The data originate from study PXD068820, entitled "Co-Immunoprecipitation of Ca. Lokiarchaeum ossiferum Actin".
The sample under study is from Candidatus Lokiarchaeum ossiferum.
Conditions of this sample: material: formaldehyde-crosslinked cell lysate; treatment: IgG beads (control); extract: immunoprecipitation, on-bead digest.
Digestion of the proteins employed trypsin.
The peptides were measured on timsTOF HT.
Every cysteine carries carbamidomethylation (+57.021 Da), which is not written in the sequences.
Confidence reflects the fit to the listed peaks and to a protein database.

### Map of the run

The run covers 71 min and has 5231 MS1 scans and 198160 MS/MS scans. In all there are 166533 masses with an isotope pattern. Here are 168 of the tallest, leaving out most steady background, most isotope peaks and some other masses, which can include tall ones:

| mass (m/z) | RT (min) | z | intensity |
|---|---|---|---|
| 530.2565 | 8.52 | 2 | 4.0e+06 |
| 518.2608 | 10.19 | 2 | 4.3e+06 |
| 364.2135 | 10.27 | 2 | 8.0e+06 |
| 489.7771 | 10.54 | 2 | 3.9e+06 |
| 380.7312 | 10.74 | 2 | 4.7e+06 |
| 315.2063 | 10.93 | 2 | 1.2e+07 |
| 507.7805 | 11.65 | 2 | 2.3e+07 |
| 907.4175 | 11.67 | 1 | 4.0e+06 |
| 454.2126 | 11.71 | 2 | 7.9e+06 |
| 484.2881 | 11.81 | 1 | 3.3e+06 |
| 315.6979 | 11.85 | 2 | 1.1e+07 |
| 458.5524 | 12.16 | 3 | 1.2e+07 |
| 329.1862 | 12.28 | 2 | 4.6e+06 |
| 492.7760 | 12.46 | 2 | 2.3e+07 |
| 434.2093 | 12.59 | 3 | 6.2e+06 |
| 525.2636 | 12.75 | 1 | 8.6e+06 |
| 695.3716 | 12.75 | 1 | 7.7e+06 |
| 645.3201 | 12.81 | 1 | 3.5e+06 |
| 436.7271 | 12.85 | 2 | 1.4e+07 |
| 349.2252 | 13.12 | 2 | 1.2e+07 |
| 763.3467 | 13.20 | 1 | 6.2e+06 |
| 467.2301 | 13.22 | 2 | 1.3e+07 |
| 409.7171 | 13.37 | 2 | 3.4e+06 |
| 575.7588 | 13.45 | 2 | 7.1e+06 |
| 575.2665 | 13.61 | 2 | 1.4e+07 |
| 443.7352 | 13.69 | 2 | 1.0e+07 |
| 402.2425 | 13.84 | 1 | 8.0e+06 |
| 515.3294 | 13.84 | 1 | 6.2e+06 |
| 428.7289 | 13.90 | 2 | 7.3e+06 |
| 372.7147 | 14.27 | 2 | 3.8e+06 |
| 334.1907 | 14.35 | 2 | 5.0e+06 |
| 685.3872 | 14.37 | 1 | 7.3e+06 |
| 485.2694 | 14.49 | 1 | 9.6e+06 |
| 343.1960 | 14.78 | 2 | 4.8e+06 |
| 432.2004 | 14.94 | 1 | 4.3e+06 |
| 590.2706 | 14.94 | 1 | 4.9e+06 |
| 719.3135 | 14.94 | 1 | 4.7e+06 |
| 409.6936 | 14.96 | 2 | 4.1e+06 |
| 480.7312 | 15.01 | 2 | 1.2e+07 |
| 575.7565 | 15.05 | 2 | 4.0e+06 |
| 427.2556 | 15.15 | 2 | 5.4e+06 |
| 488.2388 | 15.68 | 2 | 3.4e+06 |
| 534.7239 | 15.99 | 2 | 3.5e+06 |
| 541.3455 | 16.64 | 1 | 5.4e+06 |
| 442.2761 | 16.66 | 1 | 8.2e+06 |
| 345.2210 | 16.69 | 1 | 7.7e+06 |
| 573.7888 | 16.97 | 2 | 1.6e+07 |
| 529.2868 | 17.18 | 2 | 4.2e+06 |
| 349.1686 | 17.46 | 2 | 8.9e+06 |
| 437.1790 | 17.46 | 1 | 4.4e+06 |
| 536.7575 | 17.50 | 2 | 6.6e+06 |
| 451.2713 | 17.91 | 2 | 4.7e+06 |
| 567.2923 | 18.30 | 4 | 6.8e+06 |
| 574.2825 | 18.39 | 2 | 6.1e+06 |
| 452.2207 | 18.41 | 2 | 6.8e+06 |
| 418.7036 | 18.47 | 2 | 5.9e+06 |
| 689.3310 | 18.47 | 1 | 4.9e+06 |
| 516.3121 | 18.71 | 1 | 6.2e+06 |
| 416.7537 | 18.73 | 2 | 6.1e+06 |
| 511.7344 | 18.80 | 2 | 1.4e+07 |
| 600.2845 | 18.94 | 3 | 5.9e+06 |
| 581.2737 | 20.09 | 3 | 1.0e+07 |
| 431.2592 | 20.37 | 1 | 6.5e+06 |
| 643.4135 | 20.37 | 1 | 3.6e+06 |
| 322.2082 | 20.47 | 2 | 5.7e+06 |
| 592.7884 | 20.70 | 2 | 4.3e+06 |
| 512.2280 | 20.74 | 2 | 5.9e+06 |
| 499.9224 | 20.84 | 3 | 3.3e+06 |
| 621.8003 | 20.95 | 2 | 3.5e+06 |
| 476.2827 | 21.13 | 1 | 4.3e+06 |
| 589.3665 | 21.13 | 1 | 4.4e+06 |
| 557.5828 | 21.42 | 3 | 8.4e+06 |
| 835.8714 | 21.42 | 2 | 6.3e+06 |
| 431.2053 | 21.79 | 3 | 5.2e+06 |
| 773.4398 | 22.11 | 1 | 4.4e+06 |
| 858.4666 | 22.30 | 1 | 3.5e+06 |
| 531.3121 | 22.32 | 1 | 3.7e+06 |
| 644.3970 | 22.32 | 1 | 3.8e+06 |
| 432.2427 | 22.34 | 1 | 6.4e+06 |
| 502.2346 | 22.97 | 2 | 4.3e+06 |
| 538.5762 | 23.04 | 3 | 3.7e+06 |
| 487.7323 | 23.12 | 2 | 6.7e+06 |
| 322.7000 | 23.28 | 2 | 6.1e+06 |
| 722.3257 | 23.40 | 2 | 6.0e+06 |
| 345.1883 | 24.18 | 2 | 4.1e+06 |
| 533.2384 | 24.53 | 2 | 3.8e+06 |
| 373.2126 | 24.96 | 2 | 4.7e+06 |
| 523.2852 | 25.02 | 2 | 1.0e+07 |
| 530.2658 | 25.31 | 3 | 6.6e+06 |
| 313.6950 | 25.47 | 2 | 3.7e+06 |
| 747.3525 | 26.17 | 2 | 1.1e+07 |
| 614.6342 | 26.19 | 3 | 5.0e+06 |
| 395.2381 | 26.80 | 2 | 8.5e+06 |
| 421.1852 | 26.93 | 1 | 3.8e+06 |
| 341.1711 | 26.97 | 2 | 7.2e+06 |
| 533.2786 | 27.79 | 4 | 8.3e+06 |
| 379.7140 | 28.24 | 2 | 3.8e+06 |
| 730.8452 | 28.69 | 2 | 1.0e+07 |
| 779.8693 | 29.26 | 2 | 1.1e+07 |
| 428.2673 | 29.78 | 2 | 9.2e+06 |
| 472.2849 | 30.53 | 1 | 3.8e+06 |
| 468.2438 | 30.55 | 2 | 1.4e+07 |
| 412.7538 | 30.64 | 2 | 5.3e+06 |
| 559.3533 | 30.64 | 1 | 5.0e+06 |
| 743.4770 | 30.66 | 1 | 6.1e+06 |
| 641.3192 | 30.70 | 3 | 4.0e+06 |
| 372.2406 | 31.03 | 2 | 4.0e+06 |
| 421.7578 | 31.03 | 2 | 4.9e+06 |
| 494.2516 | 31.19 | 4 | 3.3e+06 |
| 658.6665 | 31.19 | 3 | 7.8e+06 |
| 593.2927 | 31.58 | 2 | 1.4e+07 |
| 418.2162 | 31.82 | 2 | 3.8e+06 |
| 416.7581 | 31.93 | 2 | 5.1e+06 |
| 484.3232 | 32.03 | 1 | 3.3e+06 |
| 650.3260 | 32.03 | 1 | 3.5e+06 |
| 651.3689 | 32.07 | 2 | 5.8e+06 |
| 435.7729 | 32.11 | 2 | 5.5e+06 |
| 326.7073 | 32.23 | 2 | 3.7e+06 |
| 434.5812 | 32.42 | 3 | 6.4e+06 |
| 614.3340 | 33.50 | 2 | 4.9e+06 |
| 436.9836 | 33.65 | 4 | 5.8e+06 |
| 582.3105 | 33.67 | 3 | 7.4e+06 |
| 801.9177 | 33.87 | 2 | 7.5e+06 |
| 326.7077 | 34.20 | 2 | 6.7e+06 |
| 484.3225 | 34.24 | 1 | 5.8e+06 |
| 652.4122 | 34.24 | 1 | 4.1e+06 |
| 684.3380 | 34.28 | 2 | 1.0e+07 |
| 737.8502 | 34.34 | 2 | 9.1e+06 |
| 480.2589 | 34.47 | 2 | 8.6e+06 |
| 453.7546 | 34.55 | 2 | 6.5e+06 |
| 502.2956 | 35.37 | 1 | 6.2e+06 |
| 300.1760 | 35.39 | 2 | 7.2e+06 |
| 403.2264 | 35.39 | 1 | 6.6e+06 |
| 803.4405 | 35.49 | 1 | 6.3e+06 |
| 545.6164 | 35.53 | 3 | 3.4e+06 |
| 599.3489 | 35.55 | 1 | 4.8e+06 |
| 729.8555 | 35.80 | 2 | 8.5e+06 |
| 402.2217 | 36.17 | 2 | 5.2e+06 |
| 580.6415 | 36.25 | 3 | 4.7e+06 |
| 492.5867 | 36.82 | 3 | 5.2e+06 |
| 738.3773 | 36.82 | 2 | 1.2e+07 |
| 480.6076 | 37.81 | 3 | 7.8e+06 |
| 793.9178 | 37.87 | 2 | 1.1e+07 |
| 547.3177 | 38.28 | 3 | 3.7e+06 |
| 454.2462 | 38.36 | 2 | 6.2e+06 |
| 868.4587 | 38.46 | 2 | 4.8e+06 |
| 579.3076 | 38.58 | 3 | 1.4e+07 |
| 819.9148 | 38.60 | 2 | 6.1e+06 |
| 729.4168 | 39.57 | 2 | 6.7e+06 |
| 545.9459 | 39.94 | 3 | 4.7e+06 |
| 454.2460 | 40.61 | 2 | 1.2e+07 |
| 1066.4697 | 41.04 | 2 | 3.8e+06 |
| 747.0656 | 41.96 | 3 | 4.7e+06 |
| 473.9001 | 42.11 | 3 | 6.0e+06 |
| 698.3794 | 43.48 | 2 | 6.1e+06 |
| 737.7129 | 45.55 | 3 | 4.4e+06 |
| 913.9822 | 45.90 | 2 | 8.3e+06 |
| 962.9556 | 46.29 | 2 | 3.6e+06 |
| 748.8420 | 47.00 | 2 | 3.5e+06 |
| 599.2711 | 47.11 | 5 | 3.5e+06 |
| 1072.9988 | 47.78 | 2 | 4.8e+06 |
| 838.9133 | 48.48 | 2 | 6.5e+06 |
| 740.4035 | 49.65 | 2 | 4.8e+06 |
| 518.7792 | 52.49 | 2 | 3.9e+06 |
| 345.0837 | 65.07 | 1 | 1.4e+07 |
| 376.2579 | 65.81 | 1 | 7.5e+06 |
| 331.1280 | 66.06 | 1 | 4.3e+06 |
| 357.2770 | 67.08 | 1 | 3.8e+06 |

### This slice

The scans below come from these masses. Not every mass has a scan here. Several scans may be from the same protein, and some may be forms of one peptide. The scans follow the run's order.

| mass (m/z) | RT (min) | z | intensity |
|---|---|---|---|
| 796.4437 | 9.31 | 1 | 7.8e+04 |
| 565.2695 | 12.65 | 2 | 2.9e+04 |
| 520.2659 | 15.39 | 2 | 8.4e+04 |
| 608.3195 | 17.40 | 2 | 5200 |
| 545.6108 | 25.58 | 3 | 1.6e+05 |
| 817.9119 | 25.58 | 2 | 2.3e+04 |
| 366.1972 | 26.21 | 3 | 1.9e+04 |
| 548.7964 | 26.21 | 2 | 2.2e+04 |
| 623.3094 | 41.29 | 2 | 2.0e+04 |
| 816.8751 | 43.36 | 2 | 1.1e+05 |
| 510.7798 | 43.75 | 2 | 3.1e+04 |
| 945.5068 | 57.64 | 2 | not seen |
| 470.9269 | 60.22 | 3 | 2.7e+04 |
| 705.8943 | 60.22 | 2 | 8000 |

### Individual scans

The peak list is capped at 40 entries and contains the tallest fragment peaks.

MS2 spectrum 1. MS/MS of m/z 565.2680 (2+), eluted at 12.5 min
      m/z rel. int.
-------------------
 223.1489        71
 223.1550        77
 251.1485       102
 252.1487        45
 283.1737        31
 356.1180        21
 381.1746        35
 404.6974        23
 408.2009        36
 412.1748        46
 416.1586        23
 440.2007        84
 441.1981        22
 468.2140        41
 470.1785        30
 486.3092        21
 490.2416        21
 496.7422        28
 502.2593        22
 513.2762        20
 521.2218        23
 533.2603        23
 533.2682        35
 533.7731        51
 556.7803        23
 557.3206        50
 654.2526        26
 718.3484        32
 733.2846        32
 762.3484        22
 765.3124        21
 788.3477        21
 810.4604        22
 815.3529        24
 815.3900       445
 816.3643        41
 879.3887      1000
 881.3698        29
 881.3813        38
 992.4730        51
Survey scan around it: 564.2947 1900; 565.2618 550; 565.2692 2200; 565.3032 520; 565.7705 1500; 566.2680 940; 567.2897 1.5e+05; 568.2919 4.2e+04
Matches:
  HIPQADSSM[+15.9949]K - 90%
From: Glyoxylate reductase (NEF87_002044, A0ABY6HQJ2)
Fragment matches: 381.1746 (y3), 468.2140 (y4), 879.3887 (y8), 440.2007 (y8++), 992.4730 (y9), 496.7422 (y9++), 251.1485 (b2), 765.3124 (y7-NH3), 815.3900 (y8-CH4SO), 408.2009 (y8-CH4SO++), 223.1550 (a2), 533.2682 (prec-CH4SO++)

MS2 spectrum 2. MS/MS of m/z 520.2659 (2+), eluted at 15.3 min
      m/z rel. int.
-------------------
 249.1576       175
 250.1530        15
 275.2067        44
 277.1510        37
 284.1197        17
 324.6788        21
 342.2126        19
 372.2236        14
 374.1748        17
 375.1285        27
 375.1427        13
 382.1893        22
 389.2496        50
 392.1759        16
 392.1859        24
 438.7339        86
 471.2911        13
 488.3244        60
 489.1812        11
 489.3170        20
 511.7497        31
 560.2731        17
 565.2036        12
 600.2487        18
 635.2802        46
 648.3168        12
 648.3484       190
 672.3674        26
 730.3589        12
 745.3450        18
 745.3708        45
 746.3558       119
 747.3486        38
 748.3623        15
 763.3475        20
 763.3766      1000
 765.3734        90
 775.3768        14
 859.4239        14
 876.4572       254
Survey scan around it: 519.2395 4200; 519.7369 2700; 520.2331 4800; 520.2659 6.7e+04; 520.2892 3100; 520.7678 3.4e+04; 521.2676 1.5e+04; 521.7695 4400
Matches:
  YIDCVNKK - 99%
From: Glyoxylate reductase (NEF87_002044, A0ABY6HQJ2)
Fragment matches: 275.2067 (y2), 389.2496 (y3), 488.3244 (y4), 648.3484 (y5), 324.6788 (y5++), 763.3766 (y6), 382.1893 (y6++), 876.4572 (y7), 438.7339 (y7++), 277.1510 (b2), 392.1859 (b3), 372.2236 (y3-NH3), 471.2911 (y4-NH3), 745.3708 (y6-H2O), 746.3558 (y6-NH3), 859.4239 (y7-NH3), 374.1748 (b3-H2O), 249.1576 (a2), 511.7497 (prec-NH3++), 342.2126 (int(VNK))

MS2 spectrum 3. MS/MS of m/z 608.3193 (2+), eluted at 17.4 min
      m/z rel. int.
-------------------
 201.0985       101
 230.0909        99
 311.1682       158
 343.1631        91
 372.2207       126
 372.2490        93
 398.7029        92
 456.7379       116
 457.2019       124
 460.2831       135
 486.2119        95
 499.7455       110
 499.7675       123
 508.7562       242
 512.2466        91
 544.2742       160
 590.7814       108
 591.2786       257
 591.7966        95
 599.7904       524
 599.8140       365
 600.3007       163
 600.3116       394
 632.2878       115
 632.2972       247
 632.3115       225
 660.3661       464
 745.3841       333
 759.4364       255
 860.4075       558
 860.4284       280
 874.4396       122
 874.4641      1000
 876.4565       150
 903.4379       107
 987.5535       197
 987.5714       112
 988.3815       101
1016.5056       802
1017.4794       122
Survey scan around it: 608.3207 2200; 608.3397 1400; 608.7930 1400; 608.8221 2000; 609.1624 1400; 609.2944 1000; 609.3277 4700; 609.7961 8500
Matches:
  NNIDVEAANKK - 99%
From: Glyoxylate reductase (NEF87_002044, A0ABY6HQJ2)
Fragment matches: 460.2831 (y4), 660.3661 (y6), 759.4364 (y7), 874.4641 (y8), 987.5535 (y9), 457.2019 (b4), 372.2207 (y3-NH3), 201.0985 (a2), 599.8140 (prec-NH3++), 343.1631 (int(NID)), 600.3116 (prec-NH3++ 13C)

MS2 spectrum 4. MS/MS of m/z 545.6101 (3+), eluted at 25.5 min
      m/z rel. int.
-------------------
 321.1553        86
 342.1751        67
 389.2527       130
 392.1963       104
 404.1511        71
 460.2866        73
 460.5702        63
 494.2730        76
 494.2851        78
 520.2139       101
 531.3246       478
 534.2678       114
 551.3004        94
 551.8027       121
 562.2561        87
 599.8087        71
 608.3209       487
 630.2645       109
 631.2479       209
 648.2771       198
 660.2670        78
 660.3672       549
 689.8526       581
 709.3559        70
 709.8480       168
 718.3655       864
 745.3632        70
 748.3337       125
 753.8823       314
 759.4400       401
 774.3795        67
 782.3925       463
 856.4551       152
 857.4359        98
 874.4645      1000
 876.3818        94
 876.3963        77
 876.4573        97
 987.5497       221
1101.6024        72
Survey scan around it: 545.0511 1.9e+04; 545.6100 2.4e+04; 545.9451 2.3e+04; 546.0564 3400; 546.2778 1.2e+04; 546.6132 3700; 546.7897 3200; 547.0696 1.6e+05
Against scan 3, the neutral mass is about 419.18 Da heavier. Recurring here: scan 3's y4, y6, y7, y8 and y9. Moved by the same mass: that scan's b4 to 876.3818 (b9 here).
Matches:
  AGAGYNNIDVEAANKK - 99%
From: Glyoxylate reductase (NEF87_002044, A0ABY6HQJ2)
Fragment matches: 389.2527 (y3), 460.2866 (y4), 531.3246 (y5), 660.3672 (y6), 759.4400 (y7), 874.4645 (y8), 987.5497 (y9), 494.2730 (y9++), 1101.6024 (y10), 551.3004 (y10++), 608.3209 (y11++), 689.8526 (y12++), 718.3655 (y13++), 753.8823 (y14++), 782.3925 (y15++), 648.2771 (b7), 876.3818 (b9), 856.4551 (y8-H2O), 857.4359 (y8-NH3), 599.8087 (y11-NH3++), 709.3559 (y13-H2O++), 709.8480 (y13-NH3++), 745.3632 (y14-NH3++), 630.2645 (b7-H2O), 631.2479 (b7-NH3), 342.1751 (int(NNI)), 551.8027 (y10++ 13C)

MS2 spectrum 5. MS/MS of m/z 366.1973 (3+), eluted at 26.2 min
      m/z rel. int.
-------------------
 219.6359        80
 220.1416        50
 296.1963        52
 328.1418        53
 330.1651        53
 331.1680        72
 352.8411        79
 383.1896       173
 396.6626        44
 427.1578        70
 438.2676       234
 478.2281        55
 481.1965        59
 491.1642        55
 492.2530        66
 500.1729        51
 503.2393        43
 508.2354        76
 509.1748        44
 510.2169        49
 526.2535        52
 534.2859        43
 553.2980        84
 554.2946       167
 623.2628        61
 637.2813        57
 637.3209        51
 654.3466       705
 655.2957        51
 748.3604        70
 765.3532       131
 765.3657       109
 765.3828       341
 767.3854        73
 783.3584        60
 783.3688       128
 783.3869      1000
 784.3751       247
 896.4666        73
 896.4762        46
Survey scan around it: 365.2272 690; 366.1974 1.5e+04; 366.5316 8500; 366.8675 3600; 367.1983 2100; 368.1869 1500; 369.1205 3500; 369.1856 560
Matches:
  LSLETDYKK - 99%
From: pyruvate synthase (NEF87_002875, A0ABY6HSU5)
Fragment matches: 438.2676 (y3), 219.6359 (y3++), 553.2980 (y4), 654.3466 (y5), 783.3869 (y6), 896.4762 (y7), 492.2530 (y8++), 637.3209 (y5-NH3), 765.3828 (y6-H2O), 383.1896 (y6-H2O++), 296.1963 (b3-H2O), 330.1651 (int(SLE)), 508.2354 (int(TDYK))

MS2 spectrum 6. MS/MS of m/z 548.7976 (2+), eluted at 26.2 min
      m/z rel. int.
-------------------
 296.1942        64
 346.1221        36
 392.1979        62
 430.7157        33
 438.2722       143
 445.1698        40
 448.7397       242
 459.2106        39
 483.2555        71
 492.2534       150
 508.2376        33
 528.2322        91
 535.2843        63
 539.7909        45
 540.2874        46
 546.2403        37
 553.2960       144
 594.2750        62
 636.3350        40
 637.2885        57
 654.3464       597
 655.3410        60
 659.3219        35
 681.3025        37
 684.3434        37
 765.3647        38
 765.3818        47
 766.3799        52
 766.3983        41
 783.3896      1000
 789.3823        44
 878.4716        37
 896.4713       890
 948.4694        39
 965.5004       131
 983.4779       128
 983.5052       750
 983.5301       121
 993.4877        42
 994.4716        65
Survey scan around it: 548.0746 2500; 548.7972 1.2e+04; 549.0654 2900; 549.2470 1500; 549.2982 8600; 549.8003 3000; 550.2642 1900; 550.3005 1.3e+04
Same neutral mass as scan 5, in a different charge state and at about the same time. Recurring here: scan 5's y3, y4, y5, y6, y7 and y8++.
Matches:
  LSLETDYKK - 99%
From: pyruvate synthase (NEF87_002875, A0ABY6HSU5)
Fragment matches: 438.2722 (y3), 553.2960 (y4), 654.3464 (y5), 783.3896 (y6), 392.1979 (y6++), 896.4713 (y7), 448.7397 (y7++), 983.5052 (y8), 492.2534 (y8++), 659.3219 (b6), 535.2843 (y4-H2O), 636.3350 (y5-H2O), 765.3818 (y6-H2O), 965.5004 (y8-H2O), 483.2555 (y8-H2O++), 296.1942 (b3-H2O), 539.7909 (prec-H2O++), 540.2874 (prec-NH3++), 346.1221 (int(ETD)), 459.2106 (int(LETD)), 508.2376 (int(TDYK))

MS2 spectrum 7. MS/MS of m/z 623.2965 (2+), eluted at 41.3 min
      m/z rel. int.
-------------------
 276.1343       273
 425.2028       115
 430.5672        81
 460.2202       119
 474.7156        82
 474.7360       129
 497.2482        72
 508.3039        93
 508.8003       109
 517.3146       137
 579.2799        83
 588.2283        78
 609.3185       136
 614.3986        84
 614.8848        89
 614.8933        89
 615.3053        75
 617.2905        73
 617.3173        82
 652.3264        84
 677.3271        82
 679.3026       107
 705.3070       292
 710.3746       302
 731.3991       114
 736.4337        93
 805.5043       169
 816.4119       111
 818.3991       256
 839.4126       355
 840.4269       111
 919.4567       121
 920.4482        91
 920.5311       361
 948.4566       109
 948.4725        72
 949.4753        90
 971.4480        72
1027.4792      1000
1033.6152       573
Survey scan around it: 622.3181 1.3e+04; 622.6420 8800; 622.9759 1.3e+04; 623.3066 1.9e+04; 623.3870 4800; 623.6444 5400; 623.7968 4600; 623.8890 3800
Matches:
  AFGMETIAYDK - 99%
From: Glyoxylate reductase (NEF87_002044, A0ABY6HQJ2)
Fragment matches: 425.2028 (y3), 609.3185 (y5), 710.3746 (y6), 839.4126 (y7), 1027.4792 (y9), 276.1343 (b3)

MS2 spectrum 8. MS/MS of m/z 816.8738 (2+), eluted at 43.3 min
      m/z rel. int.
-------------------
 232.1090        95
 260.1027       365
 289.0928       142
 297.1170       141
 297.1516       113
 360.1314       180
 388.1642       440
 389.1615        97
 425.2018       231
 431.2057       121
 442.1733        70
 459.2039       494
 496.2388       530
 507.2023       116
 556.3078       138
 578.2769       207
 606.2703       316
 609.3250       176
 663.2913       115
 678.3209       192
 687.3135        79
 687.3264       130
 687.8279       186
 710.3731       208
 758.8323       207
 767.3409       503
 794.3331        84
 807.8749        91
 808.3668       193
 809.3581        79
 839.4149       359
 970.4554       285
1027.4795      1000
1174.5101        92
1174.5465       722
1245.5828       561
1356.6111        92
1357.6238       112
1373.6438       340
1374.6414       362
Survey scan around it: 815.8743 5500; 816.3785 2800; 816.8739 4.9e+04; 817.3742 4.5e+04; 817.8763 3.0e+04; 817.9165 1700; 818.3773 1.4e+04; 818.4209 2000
Compared with scan 7, this peptide measures about 387.15 Da heavier. Shared peaks include that scan's y3, y5, y6, y7 and y9. Shifted by that mass: that scan's b3 to 663.2913 (b6 here).
Matches:
  VCQAFGMETIAYDK - 99%
From: Glyoxylate reductase (NEF87_002044, A0ABY6HQJ2)
Fragment matches: 425.2018 (y3), 496.2388 (y4), 609.3250 (y5), 710.3731 (y6), 839.4149 (y7), 970.4554 (y8), 1027.4795 (y9), 1174.5465 (y10), 1245.5828 (y11), 1373.6438 (y12), 687.3264 (y12++), 767.3409 (y13++), 260.1027 (b2), 388.1642 (b3), 459.2039 (b4), 606.2703 (b5), 663.2913 (b6), 794.3331 (b7), 1356.6111 (y12-NH3), 678.3209 (y12-H2O++), 758.8323 (y13-NH3++), 442.1733 (b4-NH3), 232.1090 (a2), 431.2057 (a4), 578.2769 (a5), 807.8749 (prec-H2O++), 808.3668 (prec-NH3++), 360.1314 (int(CQA)), 507.2023 (int(CQAF)), 687.8279 (y12++ 13C), 1357.6238 (y12-NH3 13C), 1374.6414 (y12 13C)

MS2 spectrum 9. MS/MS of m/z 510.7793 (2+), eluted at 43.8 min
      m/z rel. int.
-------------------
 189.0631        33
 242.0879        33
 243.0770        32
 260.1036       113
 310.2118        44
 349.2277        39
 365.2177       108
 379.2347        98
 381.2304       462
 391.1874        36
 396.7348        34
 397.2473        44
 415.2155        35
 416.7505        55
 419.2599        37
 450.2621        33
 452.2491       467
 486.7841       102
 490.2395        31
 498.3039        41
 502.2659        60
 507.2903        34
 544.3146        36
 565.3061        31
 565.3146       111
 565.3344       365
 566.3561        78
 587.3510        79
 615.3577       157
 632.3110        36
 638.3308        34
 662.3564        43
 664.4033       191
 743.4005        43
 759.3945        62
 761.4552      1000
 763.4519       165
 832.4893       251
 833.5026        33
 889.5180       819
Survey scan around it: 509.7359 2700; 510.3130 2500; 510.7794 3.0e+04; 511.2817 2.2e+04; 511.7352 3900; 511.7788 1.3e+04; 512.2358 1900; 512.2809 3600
Matches:
  MGAPVLSFAK - 99%
From: pyruvate synthase (NEF87_002875, A0ABY6HSU5)
Fragment matches: 365.2177 (y3), 452.2491 (y4), 565.3344 (y5), 664.4033 (y6), 761.4552 (y7), 381.2304 (y7++), 832.4893 (y8), 416.7505 (y8++), 889.5180 (y9), 260.1036 (b3), 638.3308 (b7-H2O), 502.2659 (prec-NH3++), 310.2118 (int(PVL)), 397.2473 (int(PVLS)), 544.3146 (int(PVLSF))

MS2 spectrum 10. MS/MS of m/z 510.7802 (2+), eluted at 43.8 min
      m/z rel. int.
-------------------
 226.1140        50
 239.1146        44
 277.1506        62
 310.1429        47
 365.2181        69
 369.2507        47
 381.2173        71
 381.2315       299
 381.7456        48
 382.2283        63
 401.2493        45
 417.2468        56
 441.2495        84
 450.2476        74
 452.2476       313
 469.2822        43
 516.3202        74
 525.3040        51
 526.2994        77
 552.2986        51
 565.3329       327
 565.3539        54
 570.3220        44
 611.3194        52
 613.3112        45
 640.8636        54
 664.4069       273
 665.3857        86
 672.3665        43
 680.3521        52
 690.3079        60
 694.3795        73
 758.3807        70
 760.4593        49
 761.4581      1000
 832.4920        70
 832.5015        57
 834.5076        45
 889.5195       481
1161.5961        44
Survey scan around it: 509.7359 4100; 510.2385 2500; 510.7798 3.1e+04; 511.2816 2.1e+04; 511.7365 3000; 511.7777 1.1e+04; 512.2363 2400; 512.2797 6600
Same precursor as scan 9 and at about the same time. The peaks in common include that scan's y3, y4, y5, y6, y7, y7++, y8 and y9.
Matches:
  MGAPVLSFAK - 99%
From: pyruvate synthase (NEF87_002875, A0ABY6HSU5)
Fragment matches: 365.2181 (y3), 452.2476 (y4), 565.3329 (y5), 664.4069 (y6), 761.4581 (y7), 381.2315 (y7++), 832.4920 (y8), 889.5195 (y9)

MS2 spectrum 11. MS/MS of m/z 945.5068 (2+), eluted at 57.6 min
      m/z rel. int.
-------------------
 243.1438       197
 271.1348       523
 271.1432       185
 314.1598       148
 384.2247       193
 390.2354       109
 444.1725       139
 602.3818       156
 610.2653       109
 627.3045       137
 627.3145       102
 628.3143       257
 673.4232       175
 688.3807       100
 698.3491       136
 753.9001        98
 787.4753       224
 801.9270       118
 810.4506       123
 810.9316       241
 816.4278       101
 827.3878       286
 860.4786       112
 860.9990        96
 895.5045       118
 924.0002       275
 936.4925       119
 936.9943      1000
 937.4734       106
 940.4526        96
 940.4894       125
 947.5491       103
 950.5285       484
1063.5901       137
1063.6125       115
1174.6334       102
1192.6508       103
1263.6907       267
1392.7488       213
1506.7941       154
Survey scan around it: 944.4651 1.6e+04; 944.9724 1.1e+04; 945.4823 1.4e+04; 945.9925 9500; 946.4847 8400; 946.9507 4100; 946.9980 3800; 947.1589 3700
Matches:
  [+43.0058]-GAVINEAELYNALVDKK - 90%
From: Glyoxylate reductase (NEF87_002044, A0ABY6HQJ2)
Fragment matches: 390.2354 (y3), 602.3818 (y5), 673.4232 (y6), 787.4753 (y7), 950.5285 (y8), 1063.6125 (y9), 1192.6508 (y10), 1263.6907 (y11), 1392.7488 (y12), 1506.7941 (y13), 753.9001 (y13++), 810.4506 (y14++), 895.5045 (y16++), 271.1432 (b3), 384.2247 (b4), 627.3145 (b6), 698.3491 (b7), 827.3878 (b8), 940.4894 (b9), 1174.6334 (y10-H2O), 801.9270 (y14-NH3++), 243.1438 (a3), 936.4925 (prec-H2O++), 936.9943 (prec-NH3++), 444.1725 (int(NEAE))

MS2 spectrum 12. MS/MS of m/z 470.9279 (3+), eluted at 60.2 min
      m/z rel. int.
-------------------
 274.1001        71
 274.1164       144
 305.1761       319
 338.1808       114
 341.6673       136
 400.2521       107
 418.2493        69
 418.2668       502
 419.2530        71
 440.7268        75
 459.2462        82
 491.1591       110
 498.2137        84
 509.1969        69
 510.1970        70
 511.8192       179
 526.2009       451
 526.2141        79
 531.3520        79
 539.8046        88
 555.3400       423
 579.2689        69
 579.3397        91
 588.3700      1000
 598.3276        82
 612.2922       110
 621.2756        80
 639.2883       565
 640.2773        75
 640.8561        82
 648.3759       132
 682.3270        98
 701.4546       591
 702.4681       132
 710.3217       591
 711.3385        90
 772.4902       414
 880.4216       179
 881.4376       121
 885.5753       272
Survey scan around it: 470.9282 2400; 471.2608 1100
Matches:
  DWSHIALGLLGTK - 99%
From: pyruvate synthase (NEF87_002875, A0ABY6HSU5)
Fragment matches: 305.1761 (y3), 418.2668 (y4), 531.3520 (y5), 588.3700 (y6), 701.4546 (y7), 772.4902 (y8), 885.5753 (y9), 511.8192 (y10++), 555.3400 (y11++), 648.3759 (y12++), 526.2009 (b4), 639.2883 (b5), 710.3217 (b6), 880.4216 (b8), 440.7268 (b8++), 400.2521 (y4-H2O), 621.2756 (b5-H2O), 274.1164 (a2), 682.3270 (a6), 338.1808 (int(SHI))

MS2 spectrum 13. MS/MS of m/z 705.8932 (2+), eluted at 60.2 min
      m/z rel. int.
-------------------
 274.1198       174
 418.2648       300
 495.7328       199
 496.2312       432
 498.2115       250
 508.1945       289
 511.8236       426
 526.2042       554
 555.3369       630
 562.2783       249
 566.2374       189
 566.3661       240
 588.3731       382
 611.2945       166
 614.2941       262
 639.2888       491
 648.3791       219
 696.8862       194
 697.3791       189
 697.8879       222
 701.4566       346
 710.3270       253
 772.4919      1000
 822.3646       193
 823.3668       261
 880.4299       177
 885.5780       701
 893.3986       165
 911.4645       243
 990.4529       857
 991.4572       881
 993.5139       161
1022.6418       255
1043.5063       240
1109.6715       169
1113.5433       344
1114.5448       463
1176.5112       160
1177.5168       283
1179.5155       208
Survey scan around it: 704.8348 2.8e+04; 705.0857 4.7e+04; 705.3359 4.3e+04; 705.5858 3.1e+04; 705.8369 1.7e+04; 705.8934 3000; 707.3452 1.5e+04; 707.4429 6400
Same neutral mass as scan 12, in a different charge state and at about the same time. Shared peaks include scan 12's y4, y6, y7, y8, y9, y10++, y11++ and y12++.
Matches:
  DWSHIALGLLGTK - 99%
From: pyruvate synthase (NEF87_002875, A0ABY6HSU5)
Fragment matches: 418.2648 (y4), 588.3731 (y6), 701.4566 (y7), 772.4919 (y8), 885.5780 (y9), 1022.6418 (y10), 511.8236 (y10++), 1109.6715 (y11), 555.3369 (y11++), 648.3791 (y12++), 526.2042 (b4), 639.2888 (b5), 710.3270 (b6), 880.4299 (b8), 993.5139 (b9), 508.1945 (b4-H2O), 274.1198 (a2), 498.2115 (a4), 611.2945 (a5), 696.8862 (prec-H2O++), 697.3791 (prec-NH3++)

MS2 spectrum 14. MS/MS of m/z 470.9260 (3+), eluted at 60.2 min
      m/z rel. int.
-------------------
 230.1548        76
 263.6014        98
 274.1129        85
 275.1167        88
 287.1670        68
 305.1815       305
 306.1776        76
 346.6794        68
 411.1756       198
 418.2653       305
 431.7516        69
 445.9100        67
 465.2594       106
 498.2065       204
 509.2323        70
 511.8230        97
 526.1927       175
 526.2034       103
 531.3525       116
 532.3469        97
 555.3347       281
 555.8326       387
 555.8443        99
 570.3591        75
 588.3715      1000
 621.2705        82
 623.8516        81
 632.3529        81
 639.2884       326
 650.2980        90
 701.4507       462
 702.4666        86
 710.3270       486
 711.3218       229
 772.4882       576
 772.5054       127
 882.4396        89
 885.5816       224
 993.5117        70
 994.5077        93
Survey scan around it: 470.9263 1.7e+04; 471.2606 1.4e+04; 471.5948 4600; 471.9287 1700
Same precursor as scan 12 and at about the same time. The peaks in common include that scan's y4, y5, y6, y7, y8, y9, y10++ and y11++.
Matches:
  DWSHIALGLLGTK - 99%
From: pyruvate synthase (NEF87_002875, A0ABY6HSU5)
Fragment matches: 305.1815 (y3), 418.2653 (y4), 531.3525 (y5), 588.3715 (y6), 701.4507 (y7), 772.4882 (y8), 885.5816 (y9), 511.8230 (y10++), 555.3347 (y11++), 526.2034 (b4), 263.6014 (b4++), 639.2884 (b5), 710.3270 (b6), 993.5117 (b9), 287.1670 (y3-H2O), 570.3591 (y6-H2O), 621.2705 (b5-H2O), 498.2065 (a4), 465.2594 (prec-NH3+++), 411.1756 (int(WSH)), 555.8326 (y11++ 13C)

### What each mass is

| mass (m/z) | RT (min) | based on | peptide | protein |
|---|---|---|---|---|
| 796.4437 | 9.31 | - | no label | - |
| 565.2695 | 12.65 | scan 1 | HIPQADSSM[+15.9949]K | Glyoxylate reductase (A0ABY6HQJ2) |
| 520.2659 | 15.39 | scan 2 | YIDCVNKK | Glyoxylate reductase (A0ABY6HQJ2) |
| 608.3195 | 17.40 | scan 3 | NNIDVEAANKK | Glyoxylate reductase (A0ABY6HQJ2) |
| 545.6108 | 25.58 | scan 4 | AGAGYNNIDVEAANKK | Glyoxylate reductase (A0ABY6HQJ2) |
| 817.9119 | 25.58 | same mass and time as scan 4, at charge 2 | AGAGYNNIDVEAANKK | Glyoxylate reductase (A0ABY6HQJ2) |
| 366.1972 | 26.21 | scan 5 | LSLETDYKK | pyruvate synthase (A0ABY6HSU5) |
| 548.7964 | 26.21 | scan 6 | LSLETDYKK | pyruvate synthase (A0ABY6HSU5) |
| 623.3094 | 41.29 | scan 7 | AFGMETIAYDK | Glyoxylate reductase (A0ABY6HQJ2) |
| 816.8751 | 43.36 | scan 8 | VCQAFGMETIAYDK | Glyoxylate reductase (A0ABY6HQJ2) |
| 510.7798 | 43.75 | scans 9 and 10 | MGAPVLSFAK | pyruvate synthase (A0ABY6HSU5) |
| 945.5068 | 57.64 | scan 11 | [+43.0058]-GAVINEAELYNALVDKK | Glyoxylate reductase (A0ABY6HQJ2) |
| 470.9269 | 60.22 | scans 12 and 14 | DWSHIALGLLGTK | pyruvate synthase (A0ABY6HSU5) |
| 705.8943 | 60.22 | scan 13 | DWSHIALGLLGTK | pyruvate synthase (A0ABY6HSU5) |

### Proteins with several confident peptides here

- Scans 1, 2, 3, 4, 7, 8 and 11: 7 peptides of Glyoxylate reductase (NEF87_002044, A0ABY6HQJ2). These scans cover residues 75-90, 119-128, 162-175, 237-253 and 314-321 of its 325 residues.
- Scans 5, 6, 9, 10, 12, 13 and 14: 3 peptides of pyruvate synthase (NEF87_002875, A0ABY6HSU5). These scans cover residues 49-58 and 203-224 of its 326 residues.